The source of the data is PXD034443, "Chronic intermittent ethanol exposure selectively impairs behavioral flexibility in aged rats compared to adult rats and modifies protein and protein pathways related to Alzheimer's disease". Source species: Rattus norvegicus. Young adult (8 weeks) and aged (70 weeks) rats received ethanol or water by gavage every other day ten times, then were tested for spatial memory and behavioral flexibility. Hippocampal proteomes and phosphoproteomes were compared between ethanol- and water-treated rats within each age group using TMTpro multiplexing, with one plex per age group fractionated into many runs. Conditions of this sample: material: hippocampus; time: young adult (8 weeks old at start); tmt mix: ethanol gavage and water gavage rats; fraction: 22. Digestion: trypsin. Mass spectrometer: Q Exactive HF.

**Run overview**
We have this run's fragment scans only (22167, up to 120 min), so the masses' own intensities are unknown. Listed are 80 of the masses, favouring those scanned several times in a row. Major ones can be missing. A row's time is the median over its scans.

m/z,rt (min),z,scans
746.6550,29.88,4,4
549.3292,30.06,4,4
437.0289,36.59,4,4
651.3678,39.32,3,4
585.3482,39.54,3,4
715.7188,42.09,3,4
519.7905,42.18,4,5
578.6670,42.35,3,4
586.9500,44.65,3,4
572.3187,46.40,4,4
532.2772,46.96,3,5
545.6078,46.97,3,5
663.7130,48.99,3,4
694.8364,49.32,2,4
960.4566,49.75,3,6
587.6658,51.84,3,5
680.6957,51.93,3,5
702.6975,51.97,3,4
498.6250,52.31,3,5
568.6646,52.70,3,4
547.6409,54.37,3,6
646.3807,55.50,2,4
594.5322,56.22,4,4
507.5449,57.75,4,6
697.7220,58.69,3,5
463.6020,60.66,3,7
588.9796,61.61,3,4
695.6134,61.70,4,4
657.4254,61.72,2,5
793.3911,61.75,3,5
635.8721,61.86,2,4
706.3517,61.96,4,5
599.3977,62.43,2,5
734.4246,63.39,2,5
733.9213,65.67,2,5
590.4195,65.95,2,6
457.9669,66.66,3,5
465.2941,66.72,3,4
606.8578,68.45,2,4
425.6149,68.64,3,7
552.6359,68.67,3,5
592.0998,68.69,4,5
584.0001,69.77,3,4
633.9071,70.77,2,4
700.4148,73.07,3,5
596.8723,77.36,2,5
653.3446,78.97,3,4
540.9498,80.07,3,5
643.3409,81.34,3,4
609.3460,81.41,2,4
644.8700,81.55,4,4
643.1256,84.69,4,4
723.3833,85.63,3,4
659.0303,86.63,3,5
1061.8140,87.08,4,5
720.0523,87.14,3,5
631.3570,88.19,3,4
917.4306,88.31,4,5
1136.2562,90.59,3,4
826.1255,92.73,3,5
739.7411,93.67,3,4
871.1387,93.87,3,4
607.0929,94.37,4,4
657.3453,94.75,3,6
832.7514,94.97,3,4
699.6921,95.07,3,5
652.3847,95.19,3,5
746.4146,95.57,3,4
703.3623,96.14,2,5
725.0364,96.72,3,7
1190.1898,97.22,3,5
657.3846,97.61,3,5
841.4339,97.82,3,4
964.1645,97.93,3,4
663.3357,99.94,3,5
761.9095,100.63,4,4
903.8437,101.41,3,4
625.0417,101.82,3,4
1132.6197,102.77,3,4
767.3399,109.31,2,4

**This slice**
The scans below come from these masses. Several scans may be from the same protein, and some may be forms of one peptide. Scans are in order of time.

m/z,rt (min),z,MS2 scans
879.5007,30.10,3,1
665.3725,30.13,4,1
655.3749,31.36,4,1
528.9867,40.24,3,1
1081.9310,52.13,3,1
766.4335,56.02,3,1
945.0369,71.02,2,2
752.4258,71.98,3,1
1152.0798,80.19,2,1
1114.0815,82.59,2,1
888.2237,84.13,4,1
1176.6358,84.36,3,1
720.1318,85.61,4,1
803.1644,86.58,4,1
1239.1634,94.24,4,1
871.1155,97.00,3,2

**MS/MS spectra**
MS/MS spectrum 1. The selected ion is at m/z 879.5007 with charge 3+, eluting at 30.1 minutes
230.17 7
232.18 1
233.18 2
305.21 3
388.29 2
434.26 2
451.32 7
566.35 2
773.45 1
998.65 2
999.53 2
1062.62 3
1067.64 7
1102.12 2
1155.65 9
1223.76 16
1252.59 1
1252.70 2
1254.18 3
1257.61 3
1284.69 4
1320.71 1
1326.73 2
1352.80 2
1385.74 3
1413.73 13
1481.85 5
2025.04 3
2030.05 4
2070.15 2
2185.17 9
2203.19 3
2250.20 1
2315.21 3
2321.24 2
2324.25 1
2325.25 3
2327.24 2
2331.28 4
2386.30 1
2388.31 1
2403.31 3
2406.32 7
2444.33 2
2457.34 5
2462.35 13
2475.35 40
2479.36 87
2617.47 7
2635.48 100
Matches:
1. (tmtpro)-ESSK(tmtpro)DEEPQK(tmtpro)DK(tmtpro), 99%
Explained peaks: y1 451.32, y2 566.35, y3 998.65, y5 1223.76, y6 1352.80, y7 1481.85, y11++ 1102.12, b1 434.26, b5 1155.65, b6 1284.69, b7 1413.73, a7 1385.74, intact tag 305.21

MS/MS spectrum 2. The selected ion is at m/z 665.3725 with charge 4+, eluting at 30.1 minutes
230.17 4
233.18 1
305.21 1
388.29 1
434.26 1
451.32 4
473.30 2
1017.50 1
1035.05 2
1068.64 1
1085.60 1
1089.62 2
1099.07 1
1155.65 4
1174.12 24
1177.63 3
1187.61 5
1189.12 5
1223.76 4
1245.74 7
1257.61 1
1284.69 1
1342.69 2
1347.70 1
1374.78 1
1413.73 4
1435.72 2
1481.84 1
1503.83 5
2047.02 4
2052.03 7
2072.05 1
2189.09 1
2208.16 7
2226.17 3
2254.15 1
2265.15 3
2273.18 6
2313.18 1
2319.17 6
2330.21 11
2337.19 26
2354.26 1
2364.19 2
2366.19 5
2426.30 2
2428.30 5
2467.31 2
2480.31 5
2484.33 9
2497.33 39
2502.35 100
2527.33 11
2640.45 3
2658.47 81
Matches:
1. (tmtpro)-ESSK(tmtpro)DEEPQK(tmtpro)DK(tmtpro) plus a sodium ion in place of a proton (+21.982 Da), site not determined, 40%
Explained peaks: y1 451.32, y5 1223.76, y6 1374.78, y7 1503.83, b1 434.26, b5 1155.65, b6 1284.69, b7 1435.72, b11 2208.16, parent 2658.47, intact tag 305.21

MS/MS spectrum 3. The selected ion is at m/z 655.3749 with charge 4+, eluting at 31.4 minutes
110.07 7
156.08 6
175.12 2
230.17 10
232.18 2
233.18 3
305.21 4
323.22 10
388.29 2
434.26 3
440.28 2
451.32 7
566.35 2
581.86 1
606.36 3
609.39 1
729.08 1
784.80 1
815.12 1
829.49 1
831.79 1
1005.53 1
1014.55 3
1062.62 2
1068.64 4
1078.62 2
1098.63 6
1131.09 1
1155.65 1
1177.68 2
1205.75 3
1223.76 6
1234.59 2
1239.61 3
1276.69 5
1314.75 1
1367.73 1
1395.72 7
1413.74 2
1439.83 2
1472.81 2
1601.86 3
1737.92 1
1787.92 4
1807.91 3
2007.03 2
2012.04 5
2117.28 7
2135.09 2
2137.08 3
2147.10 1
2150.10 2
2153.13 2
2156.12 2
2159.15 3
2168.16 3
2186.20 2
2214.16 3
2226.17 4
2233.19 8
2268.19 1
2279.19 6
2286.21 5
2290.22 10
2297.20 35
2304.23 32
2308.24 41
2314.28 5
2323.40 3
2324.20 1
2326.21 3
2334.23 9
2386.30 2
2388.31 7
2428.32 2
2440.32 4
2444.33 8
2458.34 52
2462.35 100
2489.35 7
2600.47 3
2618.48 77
Matches:
1. (tmtpro)-ESSK(tmtpro)DEE(-h2o)PQK(tmtpro)DK(tmtpro), 15%
2. (tmtpro)-ESSK(tmtpro)DE(-h2o)EPQK(tmtpro)DK(tmtpro), 15%
Same sequence; the site is what is uncertain.
Explained peaks, assuming the first: y1 451.32, y2 566.35, y5 1223.76, y11+++ 729.08, b1 434.26, b5 1155.65, b7 1395.72, b11 2168.16, y5-H2O 1205.75, a7 1367.73, parent 2618.48, intact tag 305.21

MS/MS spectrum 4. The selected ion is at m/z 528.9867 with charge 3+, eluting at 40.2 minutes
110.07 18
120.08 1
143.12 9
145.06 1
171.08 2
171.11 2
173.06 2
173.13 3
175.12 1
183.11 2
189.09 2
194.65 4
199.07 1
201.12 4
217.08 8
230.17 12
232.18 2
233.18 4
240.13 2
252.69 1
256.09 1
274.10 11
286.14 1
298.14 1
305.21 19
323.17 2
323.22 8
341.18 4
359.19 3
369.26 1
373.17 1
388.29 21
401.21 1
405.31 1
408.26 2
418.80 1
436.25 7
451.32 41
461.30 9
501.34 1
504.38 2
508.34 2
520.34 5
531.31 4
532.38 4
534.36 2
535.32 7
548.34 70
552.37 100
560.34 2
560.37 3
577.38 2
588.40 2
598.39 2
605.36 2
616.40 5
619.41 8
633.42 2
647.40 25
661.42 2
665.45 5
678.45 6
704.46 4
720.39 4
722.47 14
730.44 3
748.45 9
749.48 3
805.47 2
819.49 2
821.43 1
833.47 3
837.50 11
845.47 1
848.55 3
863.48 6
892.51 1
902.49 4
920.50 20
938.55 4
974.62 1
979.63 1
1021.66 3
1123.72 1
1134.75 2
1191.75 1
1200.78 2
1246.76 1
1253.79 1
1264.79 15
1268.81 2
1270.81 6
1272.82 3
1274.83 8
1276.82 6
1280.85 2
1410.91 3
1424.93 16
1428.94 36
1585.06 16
Matches:
1. DK(tmtpro)VTDGITK(tmtpro), 99%
Explained peaks: y1 451.32, y2 552.37, y3 665.45, y4 722.47, y5 837.50, y6 938.55, b2 548.34, b3 647.40, b4 748.45, b5 863.48, b6 920.50, y2-H2O 534.36, y4-H2O 704.46, y5-H2O 819.49, b2-NH3 531.31, b4-H2O 730.44, b5-H2O 845.47, b6-H2O 902.49, a2 520.34, a3 619.41, a6 892.51, int GI-CO 143.12, int DG-CO 145.06, int GI 171.11, int DG 173.06, int VT-CO 173.13, int VT-H2O 183.11, int TD-CO 189.09, int TD-H2O 199.07, int VT 201.12, int TD 217.08, int TDG-H2O 256.09, int TDG 274.10, int DGI 286.14, int VTDG 373.17, int K(tmtpro)V-CO 504.38, int K(tmtpro)V 532.38, int K(tmtpro)VT 633.42, intact tag 305.21

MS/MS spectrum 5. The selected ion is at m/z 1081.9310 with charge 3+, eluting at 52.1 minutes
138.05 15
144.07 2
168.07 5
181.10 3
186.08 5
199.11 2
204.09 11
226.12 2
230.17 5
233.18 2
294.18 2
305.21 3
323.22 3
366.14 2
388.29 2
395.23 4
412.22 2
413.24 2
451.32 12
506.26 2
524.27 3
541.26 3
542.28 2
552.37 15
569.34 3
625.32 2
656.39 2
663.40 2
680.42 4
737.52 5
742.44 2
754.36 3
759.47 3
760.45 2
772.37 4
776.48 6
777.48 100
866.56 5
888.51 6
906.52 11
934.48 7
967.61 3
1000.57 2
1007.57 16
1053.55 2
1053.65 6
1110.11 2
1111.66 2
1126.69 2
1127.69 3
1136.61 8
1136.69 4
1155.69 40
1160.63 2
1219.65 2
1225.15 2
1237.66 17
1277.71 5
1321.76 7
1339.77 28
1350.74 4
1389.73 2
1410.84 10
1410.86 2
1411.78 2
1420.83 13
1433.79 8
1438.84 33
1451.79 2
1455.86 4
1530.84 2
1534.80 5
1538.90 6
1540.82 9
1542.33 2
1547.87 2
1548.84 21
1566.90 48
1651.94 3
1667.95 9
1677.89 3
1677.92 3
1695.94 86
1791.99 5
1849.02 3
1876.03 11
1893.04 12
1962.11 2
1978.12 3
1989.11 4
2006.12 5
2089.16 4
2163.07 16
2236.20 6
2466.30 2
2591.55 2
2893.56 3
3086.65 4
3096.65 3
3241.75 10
Matches:
1. (tmtpro)-K(tmtpro)ETSTPSVQEPTLTETEPQTK(tmtpro), 99%
Explained peaks: y1 451.32, y2 552.37, y3 680.42, y4 777.48, y5 906.52, y6 1007.57, y7 1136.61, y8 1237.66, y9 1350.74, y10 1451.79, y11 1548.84, y12 1677.89, b1 737.52, b2 866.56, b3 967.61, b5 1155.69, b7 1339.77, b8 1438.84, b9 1566.90, b10 1695.94, y3-NH3 663.40, y4-H2O 759.47, y4-NH3 760.45, y5-H2O 888.51, y8-H2O 1219.65, y11-H2O 1530.84, b5-H2O++ 569.34, b7-H2O 1321.76, b8-H2O 1420.83, b10-H2O 1677.92, b12-H2O 1876.03, b13-H2O 1989.11, b15-H2O++ 1110.11, b16-H2O++ 1160.63, b17-H2O++ 1225.15, a5 1127.69, a8 1410.84, a9 1538.90, a10 1667.95, int TP-H2O 181.10, int TP 199.11, int PQ 226.12, int PSVQ 412.22, int PTLT 413.24, int PSVQE 541.26, int PTLTE 542.28, intact tag 305.21

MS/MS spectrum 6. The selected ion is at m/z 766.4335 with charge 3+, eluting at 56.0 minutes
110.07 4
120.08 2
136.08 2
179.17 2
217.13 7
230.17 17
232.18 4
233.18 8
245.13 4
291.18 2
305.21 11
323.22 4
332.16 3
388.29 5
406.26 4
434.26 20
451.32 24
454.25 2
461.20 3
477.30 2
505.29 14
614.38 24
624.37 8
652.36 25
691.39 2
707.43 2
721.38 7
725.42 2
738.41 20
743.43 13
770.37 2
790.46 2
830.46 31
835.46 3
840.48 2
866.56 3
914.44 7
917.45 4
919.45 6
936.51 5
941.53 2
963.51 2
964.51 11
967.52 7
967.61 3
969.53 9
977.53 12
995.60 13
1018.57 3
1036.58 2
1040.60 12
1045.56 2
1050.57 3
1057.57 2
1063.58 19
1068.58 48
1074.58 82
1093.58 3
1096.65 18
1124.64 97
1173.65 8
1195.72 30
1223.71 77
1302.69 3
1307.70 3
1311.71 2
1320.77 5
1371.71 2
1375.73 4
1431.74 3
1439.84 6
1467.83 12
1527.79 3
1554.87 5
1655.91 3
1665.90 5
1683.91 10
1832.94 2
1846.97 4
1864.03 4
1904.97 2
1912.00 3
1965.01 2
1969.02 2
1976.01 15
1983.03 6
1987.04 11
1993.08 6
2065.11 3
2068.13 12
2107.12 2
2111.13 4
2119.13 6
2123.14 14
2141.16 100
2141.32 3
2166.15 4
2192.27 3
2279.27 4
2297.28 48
Matches:
1. (tmtpro)-EK(tmtpro)EEVPFSEYK(tmtpro), 99%
Explained peaks: y1 451.32, y2 614.38, y3 743.43, y4 830.46, y5 977.53, y6 1074.58, y7 1173.65, y8 1302.69, y9 1431.74, y10 1864.03, b1 434.26, b2 866.56, b3 995.60, b4 1124.64, b5 1223.71, b6 1320.77, b7 1467.83, b8 1554.87, b9 1683.91, b10 1846.97, y3-H2O 725.42, b9-H2O 1665.90, a1 406.26, a3 967.61, a4 1096.65, a5 1195.72, a7 1439.84, a9 1655.91, parent 2297.28, int PF-CO 217.13, int PF 245.13, int PFS 332.16, int PFSE 461.20, int K(tmtpro)EE 691.39, int K(tmtpro)EEV 790.46, imm. F 120.08, imm. Y 136.08, intact tag 305.21

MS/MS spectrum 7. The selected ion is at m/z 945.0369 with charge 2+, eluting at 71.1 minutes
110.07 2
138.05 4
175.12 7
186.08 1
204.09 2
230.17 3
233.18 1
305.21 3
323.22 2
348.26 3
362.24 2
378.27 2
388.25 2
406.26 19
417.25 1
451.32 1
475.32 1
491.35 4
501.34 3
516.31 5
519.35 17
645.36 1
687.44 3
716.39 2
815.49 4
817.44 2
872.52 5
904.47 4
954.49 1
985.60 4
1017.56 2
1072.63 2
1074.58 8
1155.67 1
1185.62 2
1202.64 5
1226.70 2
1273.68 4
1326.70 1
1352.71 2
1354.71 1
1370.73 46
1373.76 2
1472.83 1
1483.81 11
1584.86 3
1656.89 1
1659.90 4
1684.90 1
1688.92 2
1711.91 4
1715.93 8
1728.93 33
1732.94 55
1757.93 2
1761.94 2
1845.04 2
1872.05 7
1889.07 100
Matches:
1. (tmtpro)-TLPAQGLSTAEVLER, 99%
Explained peaks: y1 175.12, y3 417.25, y4 516.31, y5 645.36, y6 716.39, y7 817.44, y8 904.47, y9 1017.56, y10 1074.58, y11 1202.64, y12 1273.68, y13 1370.73, y14 1483.81, b1 406.26, b2 519.35, b4 687.44, b5 815.49, b6 872.52, b7 985.60, b8 1072.63, b11 1373.76, b12 1472.83, y11-NH3 1185.62, y13-H2O 1352.71, b2-H2O 501.34, b9-H2O 1155.67, b10-H2O 1226.70, a1 378.27, a2 491.35, parent 1889.07, intact tag 305.21

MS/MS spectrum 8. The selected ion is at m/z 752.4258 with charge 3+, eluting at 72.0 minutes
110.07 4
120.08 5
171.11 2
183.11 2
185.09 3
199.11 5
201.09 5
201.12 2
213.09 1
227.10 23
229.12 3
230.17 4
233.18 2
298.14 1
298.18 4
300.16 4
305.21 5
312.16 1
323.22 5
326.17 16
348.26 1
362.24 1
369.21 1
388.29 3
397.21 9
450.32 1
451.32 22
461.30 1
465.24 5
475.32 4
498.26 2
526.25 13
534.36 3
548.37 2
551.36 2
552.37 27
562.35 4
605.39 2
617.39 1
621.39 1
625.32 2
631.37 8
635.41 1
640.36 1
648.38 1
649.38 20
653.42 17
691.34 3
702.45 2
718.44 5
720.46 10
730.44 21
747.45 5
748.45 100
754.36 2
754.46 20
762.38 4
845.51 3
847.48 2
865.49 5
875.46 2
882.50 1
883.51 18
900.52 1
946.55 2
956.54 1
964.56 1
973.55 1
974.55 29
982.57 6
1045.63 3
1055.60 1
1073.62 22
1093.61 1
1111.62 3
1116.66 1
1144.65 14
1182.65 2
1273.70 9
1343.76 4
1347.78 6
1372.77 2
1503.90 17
Matches:
1. (tmtpro)-GLSSVPEVAEVETTTK(tmtpro), 99%
Explained peaks: y1 451.32, y2 552.37, y3 653.42, y4 754.46, y5 883.51, y6 982.57, y7 1111.62, y8 1182.65, b1 362.24, b2 475.32, b3 562.35, b4 649.38, b5 748.45, b6 845.51, b7 974.55, b8 1073.62, b9 1144.65, b10 1273.70, b11 1372.77, y3-H2O 635.41, y5-H2O 865.49, y6-H2O 964.56, y7-H2O 1093.61, b4-H2O 631.37, b5-H2O 730.44, b7-H2O 956.54, b8-H2O 1055.60, a3 534.36, a4 621.39, a5 720.46, a7 946.55, a8 1045.63, a9 1116.66, int VA 171.11, int LS-H2O 183.11, int PE-CO 199.11, int AE 201.09, int LS 201.12, int PE 227.10, int EV 229.12, int EVA 300.16, int VPE 326.17, int PEVA 397.21, int PEVAE 526.25, int PEVAEV 625.32, intact tag 305.21

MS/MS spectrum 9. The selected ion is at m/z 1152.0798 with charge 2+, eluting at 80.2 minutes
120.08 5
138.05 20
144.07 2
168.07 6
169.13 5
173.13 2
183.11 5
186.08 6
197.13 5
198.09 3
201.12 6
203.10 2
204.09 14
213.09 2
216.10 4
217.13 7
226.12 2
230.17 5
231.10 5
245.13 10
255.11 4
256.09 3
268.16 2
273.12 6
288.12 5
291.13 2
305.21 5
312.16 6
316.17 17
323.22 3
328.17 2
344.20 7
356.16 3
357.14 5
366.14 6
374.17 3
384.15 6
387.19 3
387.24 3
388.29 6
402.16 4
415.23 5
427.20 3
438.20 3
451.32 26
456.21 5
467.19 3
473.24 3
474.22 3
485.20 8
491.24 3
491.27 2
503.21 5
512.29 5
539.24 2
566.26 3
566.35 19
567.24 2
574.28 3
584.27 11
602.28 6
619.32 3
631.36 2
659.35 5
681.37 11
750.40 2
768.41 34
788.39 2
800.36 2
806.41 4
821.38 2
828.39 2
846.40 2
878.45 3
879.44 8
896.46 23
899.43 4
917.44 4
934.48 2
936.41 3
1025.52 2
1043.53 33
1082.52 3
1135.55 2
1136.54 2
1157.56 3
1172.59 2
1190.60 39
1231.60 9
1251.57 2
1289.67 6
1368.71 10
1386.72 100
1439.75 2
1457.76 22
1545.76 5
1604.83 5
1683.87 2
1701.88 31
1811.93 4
Matches:
1. VTEGSQPFAPVFFQSDDK(tmtpro), 99%
Explained peaks: y1 451.32, y2 566.35, y3 681.37, y4 768.41, y5 896.46, y6 1043.53, y7 1190.60, y8 1289.67, y9 1386.72, y10 1457.76, y11 1604.83, y12 1701.88, b2 201.12, b4 387.19, b5 474.22, b6 602.28, b8 846.40, b9 917.44, y4-H2O 750.40, y5-H2O 878.45, y5-NH3 879.44, y6-H2O 1025.52, y7-H2O 1172.59, y9-H2O 1368.71, y10-H2O 1439.75, y12-H2O 1683.87, y13-H2O 1811.93, b2-H2O 183.11, b3-H2O 312.16, b5-H2O 456.21, b6-H2O 584.27, b8-H2O 828.39, b9-H2O 899.43, a2 173.13, a6 574.28, int PV-CO 169.13, int PV 197.13, int SQ-H2O 198.09, int TE-CO 203.10, int TE-H2O 213.09, int SQ 216.10, int PF-CO 217.13, int QP 226.12, int TE 231.10, int PF 245.13, int GSQ-H2O 255.11, int APV 268.16, int GSQ 273.12, int TEG 288.12, int PFA 316.17, int PVF 344.20, int EGSQ 402.16, int FAPV 415.23, int PVFF 491.27, int PFAPV 512.29, int PVFFQ 619.32, int PFAPVF 659.35, imm. F 120.08, intact tag 305.21

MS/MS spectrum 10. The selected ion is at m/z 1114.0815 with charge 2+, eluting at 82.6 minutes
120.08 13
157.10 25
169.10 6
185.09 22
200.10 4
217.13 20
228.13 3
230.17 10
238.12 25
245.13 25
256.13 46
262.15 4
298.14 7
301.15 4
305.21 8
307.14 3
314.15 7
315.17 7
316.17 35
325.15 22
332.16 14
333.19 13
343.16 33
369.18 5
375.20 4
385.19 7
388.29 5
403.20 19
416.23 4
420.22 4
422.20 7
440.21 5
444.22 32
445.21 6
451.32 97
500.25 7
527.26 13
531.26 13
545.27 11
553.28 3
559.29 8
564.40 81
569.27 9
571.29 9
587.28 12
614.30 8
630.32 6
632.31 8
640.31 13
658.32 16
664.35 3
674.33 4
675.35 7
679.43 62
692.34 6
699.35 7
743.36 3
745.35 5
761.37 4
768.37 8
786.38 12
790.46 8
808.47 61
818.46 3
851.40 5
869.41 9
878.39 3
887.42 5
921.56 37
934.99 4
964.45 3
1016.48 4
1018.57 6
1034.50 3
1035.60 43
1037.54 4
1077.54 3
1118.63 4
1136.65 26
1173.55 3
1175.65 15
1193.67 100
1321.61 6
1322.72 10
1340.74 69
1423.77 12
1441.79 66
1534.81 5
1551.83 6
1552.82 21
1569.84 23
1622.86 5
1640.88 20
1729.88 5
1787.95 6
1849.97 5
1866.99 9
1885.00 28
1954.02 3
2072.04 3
Matches:
1. SPASPFAQTFGTNLEDIK(tmtpro), 99%
Explained peaks: y1 451.32, y2 564.40, y3 679.43, y4 808.47, y5 921.56, y6 1035.60, y7 1136.65, y8 1193.67, y9 1340.74, y10 1441.79, y11 1569.84, y12 1640.88, y13 1787.95, y14 1885.00, b2 185.09, b3 256.13, b4 343.16, b5 440.21, b6 587.28, b7 658.32, b8 786.38, b9 887.42, b10 1034.50, y4-H2O 790.46, y6-NH3 1018.57, y7-H2O 1118.63, y8-H2O 1175.65, y9-H2O 1322.72, y10-H2O 1423.77, y11-H2O 1551.83, y11-NH3 1552.82, y12-H2O 1622.86, y14-H2O 1866.99, y15-H2O 1954.02, b3-H2O 238.12, b4-H2O 325.15, b5-H2O 422.20, b6-H2O 569.27, b7-H2O 640.31, b8-H2O 768.37, b9-H2O 869.41, b10-H2O 1016.48, a2 157.10, a3 228.13, a4 315.17, a6 559.29, a7 630.32, int PA 169.10, int AQ 200.10, int PF-CO 217.13, int PF 245.13, int AQT 301.15, int SPF-H2O 314.15, int PFA 316.17, int SPF 332.16, int ASPF 403.20, int PFAQ 444.22, int PASPF 500.25, int PFAQT 545.27, int PASPFA 571.29, int PFAQTF 692.34, imm. F 120.08, intact tag 305.21

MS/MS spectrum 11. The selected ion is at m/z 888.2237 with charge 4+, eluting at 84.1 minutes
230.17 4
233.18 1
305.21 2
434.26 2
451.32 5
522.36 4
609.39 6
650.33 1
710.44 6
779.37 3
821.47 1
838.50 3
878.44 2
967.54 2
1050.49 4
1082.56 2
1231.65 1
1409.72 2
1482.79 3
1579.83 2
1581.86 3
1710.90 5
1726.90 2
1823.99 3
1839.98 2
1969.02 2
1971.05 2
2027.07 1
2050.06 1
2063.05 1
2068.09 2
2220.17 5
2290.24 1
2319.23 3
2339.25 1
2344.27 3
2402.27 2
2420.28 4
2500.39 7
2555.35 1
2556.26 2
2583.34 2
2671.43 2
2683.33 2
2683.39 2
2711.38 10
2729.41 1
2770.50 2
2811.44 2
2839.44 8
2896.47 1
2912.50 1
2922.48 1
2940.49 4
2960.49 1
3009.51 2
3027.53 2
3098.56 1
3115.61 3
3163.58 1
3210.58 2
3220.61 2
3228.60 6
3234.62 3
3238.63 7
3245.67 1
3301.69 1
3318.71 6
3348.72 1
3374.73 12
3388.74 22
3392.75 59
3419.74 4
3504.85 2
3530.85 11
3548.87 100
Matches: unknown

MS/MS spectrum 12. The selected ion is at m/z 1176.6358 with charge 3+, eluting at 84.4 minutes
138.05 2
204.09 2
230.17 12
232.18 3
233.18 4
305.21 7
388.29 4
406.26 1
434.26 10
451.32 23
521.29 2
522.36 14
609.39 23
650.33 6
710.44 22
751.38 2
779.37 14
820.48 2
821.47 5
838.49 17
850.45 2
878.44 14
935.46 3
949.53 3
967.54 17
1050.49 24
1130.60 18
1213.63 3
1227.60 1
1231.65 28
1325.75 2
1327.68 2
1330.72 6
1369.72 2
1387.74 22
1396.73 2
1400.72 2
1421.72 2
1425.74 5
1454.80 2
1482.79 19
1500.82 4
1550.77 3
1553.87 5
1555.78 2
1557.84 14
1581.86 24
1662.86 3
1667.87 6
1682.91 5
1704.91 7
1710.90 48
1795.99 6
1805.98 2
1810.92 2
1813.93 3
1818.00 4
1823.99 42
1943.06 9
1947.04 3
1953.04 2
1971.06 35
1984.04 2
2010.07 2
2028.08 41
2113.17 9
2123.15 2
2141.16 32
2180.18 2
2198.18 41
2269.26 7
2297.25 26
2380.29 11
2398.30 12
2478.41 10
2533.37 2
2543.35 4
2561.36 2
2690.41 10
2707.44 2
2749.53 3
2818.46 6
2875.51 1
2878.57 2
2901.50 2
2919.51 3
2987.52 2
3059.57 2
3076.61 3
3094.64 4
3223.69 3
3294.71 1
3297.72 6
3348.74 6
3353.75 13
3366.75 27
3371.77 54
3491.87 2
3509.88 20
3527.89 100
Matches:
1. (tmtpro)-ESEEVGDK(tmtpro)VELFGLGVTYEQTSAK(tmtpro), 99%
Explained peaks: y1 451.32, y2 522.36, y3 609.39, y4 710.44, y5 838.49, y6 967.54, y7 1130.60, y8 1231.65, y9 1330.72, y10 1387.74, y11 1500.82, y12 1557.84, y13 1704.91, y14 1818.00, y15 1947.04, y17 2478.41, y20 2749.53, y21 2878.57, y23 3094.64, b1 434.26, b2 521.29, b3 650.33, b4 779.37, b5 878.44, b6 935.46, b7 1050.49, b8 1482.79, b9 1581.86, b10 1710.90, b11 1823.99, b12 1971.06, b13 2028.08, b14 2141.16, b15 2198.18, b16 2297.25, b17 2398.30, b18 2561.36, b19 2690.41, b20 2818.46, b21 2919.51, y5-H2O 820.48, y5-NH3 821.47, y6-H2O 949.53, y8-H2O 1213.63, y10-H2O 1369.72, y23-H2O 3076.61, b11-H2O 1805.98, b12-H2O 1953.04, b13-H2O 2010.07, b14-H2O 2123.15, b15-H2O 2180.18, b17-H2O 2380.29, b18-H2O 2543.35, b20-H2O++ 1400.72, b21-H2O 2901.50, b23-H2O 3059.57, a1 406.26, a4 751.38, a5 850.45, a8 1454.80, a9 1553.87, a10 1682.91, a11 1795.99, a12 1943.06, a14 2113.17, a16 2269.26, a18 2533.37, parent 3527.89, intact tag 305.21

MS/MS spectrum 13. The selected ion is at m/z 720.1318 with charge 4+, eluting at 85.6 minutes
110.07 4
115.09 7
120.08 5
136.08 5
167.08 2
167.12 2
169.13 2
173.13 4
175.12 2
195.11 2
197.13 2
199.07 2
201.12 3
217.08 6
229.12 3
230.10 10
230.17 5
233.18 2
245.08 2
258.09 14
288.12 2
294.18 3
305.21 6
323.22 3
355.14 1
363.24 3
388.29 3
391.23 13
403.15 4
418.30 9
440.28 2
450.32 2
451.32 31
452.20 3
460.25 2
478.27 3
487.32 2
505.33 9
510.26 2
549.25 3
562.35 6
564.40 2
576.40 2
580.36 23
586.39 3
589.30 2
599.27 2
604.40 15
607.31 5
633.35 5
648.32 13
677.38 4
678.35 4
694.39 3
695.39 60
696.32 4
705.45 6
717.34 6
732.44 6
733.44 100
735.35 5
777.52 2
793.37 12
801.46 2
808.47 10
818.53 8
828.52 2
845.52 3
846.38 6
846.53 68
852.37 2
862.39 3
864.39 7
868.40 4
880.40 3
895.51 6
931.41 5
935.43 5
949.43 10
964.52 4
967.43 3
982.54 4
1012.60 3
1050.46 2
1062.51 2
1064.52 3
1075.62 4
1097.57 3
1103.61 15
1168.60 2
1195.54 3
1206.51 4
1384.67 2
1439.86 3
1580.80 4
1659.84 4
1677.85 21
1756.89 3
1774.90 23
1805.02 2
Matches:
1. (tmtpro)-LSVEIPC(cam)PPPVSEADSSIDEK(tmtpro), 99%
Explained peaks: y1 451.32, y2 580.36, y3 695.39, y4 808.47, y5 895.51, y6 982.54, y7 1097.57, y8 1168.60, y10 1384.67, y12 1580.80, y13 1677.85, y14 1774.90, b1 418.30, b2 505.33, b3 604.40, b4 733.44, b5 846.53, b7 1103.61, y2-H2O 562.35, y3-H2O 677.38, y6-H2O 964.52, y13-H2O 1659.84, y14-H2O 1756.89, y17-NH3++ 1064.52, b2-H2O 487.32, b3-H2O 586.39, b5-H2O 828.52, a3 576.40, a4 705.45, a5 818.53, a7 1075.62, int PP-CO 167.12, int PV-CO 169.13, int SI-CO 173.13, int PP 195.11, int PV 197.13, int SE-H2O 199.07, int SI 201.12, int SE 217.08, int VE 229.12, int PC(cam)-CO 230.10, int DE 245.08, int PC(cam) 258.09, int SEA 288.12, int PPV 294.18, int PC(cam)P 355.14, int PPPV 391.23, int SEAD 403.15, int PC(cam)PP 452.20, int PPPVS 478.27, int PPVSE 510.26, int PC(cam)PPP 549.25, int PVSEAD 599.27, int PPPVSE 607.31, int PC(cam)PPPV 648.32, intact tag 305.21

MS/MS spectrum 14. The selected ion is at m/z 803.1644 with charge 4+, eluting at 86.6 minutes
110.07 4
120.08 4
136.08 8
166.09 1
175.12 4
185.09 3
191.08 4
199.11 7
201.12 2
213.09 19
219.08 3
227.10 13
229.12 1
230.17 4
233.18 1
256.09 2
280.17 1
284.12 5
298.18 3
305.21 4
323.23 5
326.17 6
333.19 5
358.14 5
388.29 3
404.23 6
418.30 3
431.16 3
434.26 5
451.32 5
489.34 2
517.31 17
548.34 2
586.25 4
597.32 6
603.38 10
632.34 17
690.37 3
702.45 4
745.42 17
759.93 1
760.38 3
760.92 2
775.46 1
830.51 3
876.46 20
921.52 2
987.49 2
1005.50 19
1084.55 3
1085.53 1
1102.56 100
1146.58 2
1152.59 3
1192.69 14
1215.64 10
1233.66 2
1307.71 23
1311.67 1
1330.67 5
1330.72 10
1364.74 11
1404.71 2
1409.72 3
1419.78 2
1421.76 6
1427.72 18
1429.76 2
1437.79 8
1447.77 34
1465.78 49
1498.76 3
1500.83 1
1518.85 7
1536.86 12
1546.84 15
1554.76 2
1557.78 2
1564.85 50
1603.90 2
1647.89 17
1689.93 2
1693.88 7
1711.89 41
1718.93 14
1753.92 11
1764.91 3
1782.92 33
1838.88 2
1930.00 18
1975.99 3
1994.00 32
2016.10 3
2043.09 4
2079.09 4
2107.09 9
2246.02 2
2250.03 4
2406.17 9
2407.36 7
Matches:
1. (tmtpro)-EYYK(tmtpro)N(deam)GTVM(ox)APDLPEMLDLAGTR, 99%
Explained peaks: y1 175.12, y3 333.19, y4 404.23, y5 517.31, y6 632.34, y7 745.42, y8 876.46, y9 1005.50, y10 1102.56, y11 1215.64, y12 1330.67, y13 1427.72, y14 1498.76, b1 434.26, b2 597.32, b3 760.38, b4 1192.69, b5 1307.71, b6 1364.74, b7 1465.78, b8 1564.85, b9 1711.89, b10 1782.92, y9-H2O 987.49, y10-H2O 1084.55, y10-NH3 1085.53, y13-H2O 1409.72, b7-H2O 1447.77, b8-H2O 1546.84, b9-CH4SO 1647.89, b9-H2O 1693.88, b10-CH4SO 1718.93, b10-H2O 1764.91, a7 1437.79, a8 1536.86, int PD-CO 185.09, int M(ox)A-CO 191.08, int PE-CO 199.11, int TV 201.12, int PD 213.09, int M(ox)A 219.08, int PE 227.10, int DL 229.12, int APD 284.12, int PDL 326.17, int PEM 358.14, int M(ox)APD 431.16, int K(tmtpro)N(deam) 548.34, int PEMLD 586.25, imm. Y 136.08, intact tag 305.21

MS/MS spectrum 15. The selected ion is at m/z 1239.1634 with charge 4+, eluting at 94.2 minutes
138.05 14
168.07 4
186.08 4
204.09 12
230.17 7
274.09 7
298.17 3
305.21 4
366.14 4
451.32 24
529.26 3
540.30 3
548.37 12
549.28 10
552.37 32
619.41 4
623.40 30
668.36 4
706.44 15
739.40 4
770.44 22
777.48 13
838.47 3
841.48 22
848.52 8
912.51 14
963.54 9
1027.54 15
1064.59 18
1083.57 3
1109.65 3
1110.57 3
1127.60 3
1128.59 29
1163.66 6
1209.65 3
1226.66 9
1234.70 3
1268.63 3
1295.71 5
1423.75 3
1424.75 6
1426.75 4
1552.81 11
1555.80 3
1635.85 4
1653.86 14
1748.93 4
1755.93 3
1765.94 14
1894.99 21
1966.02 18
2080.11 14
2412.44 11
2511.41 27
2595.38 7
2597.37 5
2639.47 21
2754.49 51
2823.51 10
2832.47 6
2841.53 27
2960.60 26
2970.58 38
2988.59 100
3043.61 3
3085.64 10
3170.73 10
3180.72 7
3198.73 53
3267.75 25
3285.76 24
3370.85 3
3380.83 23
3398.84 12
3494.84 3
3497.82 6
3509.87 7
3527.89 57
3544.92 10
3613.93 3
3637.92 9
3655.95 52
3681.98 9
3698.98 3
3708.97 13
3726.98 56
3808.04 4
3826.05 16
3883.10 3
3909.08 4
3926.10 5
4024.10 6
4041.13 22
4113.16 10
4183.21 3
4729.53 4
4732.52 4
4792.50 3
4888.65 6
Matches:
1. (tmtpro)-EDQK(tmtpro)GQEQTIEALK(tmtpro)QDSFPISLEQAVTDAAM(ox)ATK(tmtpro), 98%
Explained peaks: y1 451.32, y2 552.37, y3 623.40, y4 770.44, y5 841.48, y6 912.51, y7 1027.54, y8 1128.59, y11 1426.75, y12 1555.80, y14 1755.93, b2 549.28, b4 1109.65, b7 1423.75, b10 1765.94, b11 1894.99, b12 1966.02, b14 2511.41, b15 2639.47, b16 2754.49, b17 2841.53, b18 2988.59, b19 3085.64, b20 3198.73, b21 3285.76, b22 3398.84, b23 3527.89, b24 3655.95, b25 3726.98, b26 3826.05, b29 4113.16, y4-CH4SO 706.44, y5-CH4SO 777.48, y6-CH4SO 848.52, y7-CH4SO 963.54, y8-CH4SO 1064.59, y8-H2O 1110.57, y9-CH4SO 1163.66, y9-H2O 1209.65, y10-CH4SO 1234.70, y24-H2O 3170.73, b9-NH3 1635.85, b10-NH3 1748.93, b17-H2O 2823.51, b18-H2O 2970.58, b20-H2O 3180.72, b21-H2O 3267.75, b22-H2O 3380.83, b23-H2O 3509.87, b24-H2O 3637.92, b25-H2O 3708.97, b26-H2O 3808.04, b27-H2O 3909.08, b28-H2O 4024.10, a18 2960.60, a22 3370.85, a25 3698.98, int PIS 298.17, int PISLE 540.30, int PISLEQ 668.36, intact tag 305.21

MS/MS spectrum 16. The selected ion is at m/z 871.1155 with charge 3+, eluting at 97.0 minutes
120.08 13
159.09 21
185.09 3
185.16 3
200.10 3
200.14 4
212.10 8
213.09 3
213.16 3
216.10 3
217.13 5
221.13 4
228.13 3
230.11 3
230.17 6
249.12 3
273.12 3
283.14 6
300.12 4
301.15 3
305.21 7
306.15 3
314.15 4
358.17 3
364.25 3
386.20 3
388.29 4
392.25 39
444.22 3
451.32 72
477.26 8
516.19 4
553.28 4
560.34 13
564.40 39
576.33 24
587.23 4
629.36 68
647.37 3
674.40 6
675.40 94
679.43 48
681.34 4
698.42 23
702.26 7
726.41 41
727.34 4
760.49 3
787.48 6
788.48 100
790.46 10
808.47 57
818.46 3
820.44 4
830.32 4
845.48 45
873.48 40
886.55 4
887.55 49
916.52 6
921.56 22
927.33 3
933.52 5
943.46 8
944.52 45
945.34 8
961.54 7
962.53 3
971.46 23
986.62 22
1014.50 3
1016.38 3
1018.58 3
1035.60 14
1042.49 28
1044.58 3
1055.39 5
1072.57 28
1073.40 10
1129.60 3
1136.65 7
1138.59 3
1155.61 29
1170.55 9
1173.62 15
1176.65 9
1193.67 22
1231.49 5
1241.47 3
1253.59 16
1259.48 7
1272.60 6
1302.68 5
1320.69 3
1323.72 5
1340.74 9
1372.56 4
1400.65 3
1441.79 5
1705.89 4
Compared with scan 10, this peptide measures about 384.18 Da heavier. Shared peaks include scan 10's y3, y4, y5, y6, y7, y8, y9 and y10. Shifted by that mass: that scan's b4 to 727.34, b6 to 971.46, b7 to 1042.49, b8 to 1170.55.
Matches:
1. (tmtpro)-SPAS(ph)PFAQTFGTNLEDIK(tmtpro), 98%
Explained peaks: y1 451.32, y2 564.40, y3 679.43, y4 808.47, y5 921.56, y6 1035.60, y7 1136.65, y8 1193.67, y9 1340.74, y10 1441.79, b1 392.25, b3 560.34, b4 727.34, b6 971.46, b7 1042.49, b8 1170.55, y4-H2O 790.46, y6-NH3 1018.58, y8-NH3 1176.65, y9-NH3 1323.72, b4-H3PO4 629.36, b5-H3PO4 726.41, b6-H3PO4 873.48, b7-H3PO4 944.52, b8-H3PO4 1072.57, b9-H3PO4 1173.62, b9-H2O 1253.59, b10-H3PO4 1320.69, b10-H2O 1400.65, b14-H3PO4 1705.89, a1 364.25, a6 943.46, a7 1014.50, int AQ 200.10, int NL-CO 200.14, int QT-H2O 212.10, int TN 216.10, int TF-CO 221.13, int NL 228.13, int QT 230.11, int TF 249.12, int GTN 273.12, int AQT-H2O 283.14, int AQT 301.15, int TFG 306.15, int GTNL 386.20, int PFAQ 444.22, imm. F 120.08, intact tag 305.21

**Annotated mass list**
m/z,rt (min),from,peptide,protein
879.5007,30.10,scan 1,(tmtpro)-ESSK(tmtpro)DEEPQK(tmtpro)DK(tmtpro),Map2
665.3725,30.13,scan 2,"(tmtpro)-ESSK(tmtpro)DEEPQK(tmtpro)DK(tmtpro) and a sodium ion in place of a proton (+21.982 Da), position not fixed by the fragments (only a guess)","Map2, if the peptide is right"
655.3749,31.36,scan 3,(tmtpro)-ESSK(tmtpro)DEE(-h2o)PQK(tmtpro)DK(tmtpro) (only a guess),"Map2, if the peptide is right"
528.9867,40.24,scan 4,DK(tmtpro)VTDGITK(tmtpro),Map2
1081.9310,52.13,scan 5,(tmtpro)-K(tmtpro)ETSTPSVQEPTLTETEPQTK(tmtpro),Map2
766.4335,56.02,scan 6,(tmtpro)-EK(tmtpro)EEVPFSEYK(tmtpro),Map2
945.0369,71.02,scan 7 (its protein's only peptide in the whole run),(tmtpro)-TLPAQGLSTAEVLER,Sgpl1 (rests on one peptide)
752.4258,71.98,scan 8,(tmtpro)-GLSSVPEVAEVETTTK(tmtpro),Map2
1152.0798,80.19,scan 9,VTEGSQPFAPVFFQSDDK(tmtpro),Map2
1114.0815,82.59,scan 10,SPASPFAQTFGTNLEDIK(tmtpro),Map2
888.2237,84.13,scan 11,unknown,-
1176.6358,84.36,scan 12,(tmtpro)-ESEEVGDK(tmtpro)VELFGLGVTYEQTSAK(tmtpro),Map2
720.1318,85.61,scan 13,(tmtpro)-LSVEIPC(cam)PPPVSEADSSIDEK(tmtpro),Map2
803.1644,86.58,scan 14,(tmtpro)-EYYK(tmtpro)N(deam)GTVM(ox)APDLPEMLDLAGTR,Map2
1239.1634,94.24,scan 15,(tmtpro)-EDQK(tmtpro)GQEQTIEALK(tmtpro)QDSFPISLEQAVTDAAM(ox)ATK(tmtpro),Map2
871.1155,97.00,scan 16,(tmtpro)-SPAS(ph)PFAQTFGTNLEDIK(tmtpro),Map2

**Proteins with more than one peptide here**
- Scans 1, 4, 5, 6, 8, 9, 10, 12, 13, 14, 15 and 16: 11 peptides of Microtubule-associated protein 2 (Map2, P15146). These scans cover residues 221-238, 334-351, 365-376, 421-441, 482-515, 798-820, 982-1005, 1021-1036, 1176-1196, 1361-1371 and 1532-1540 of its 1861 residues. Scans 2 and 3 may belong here too.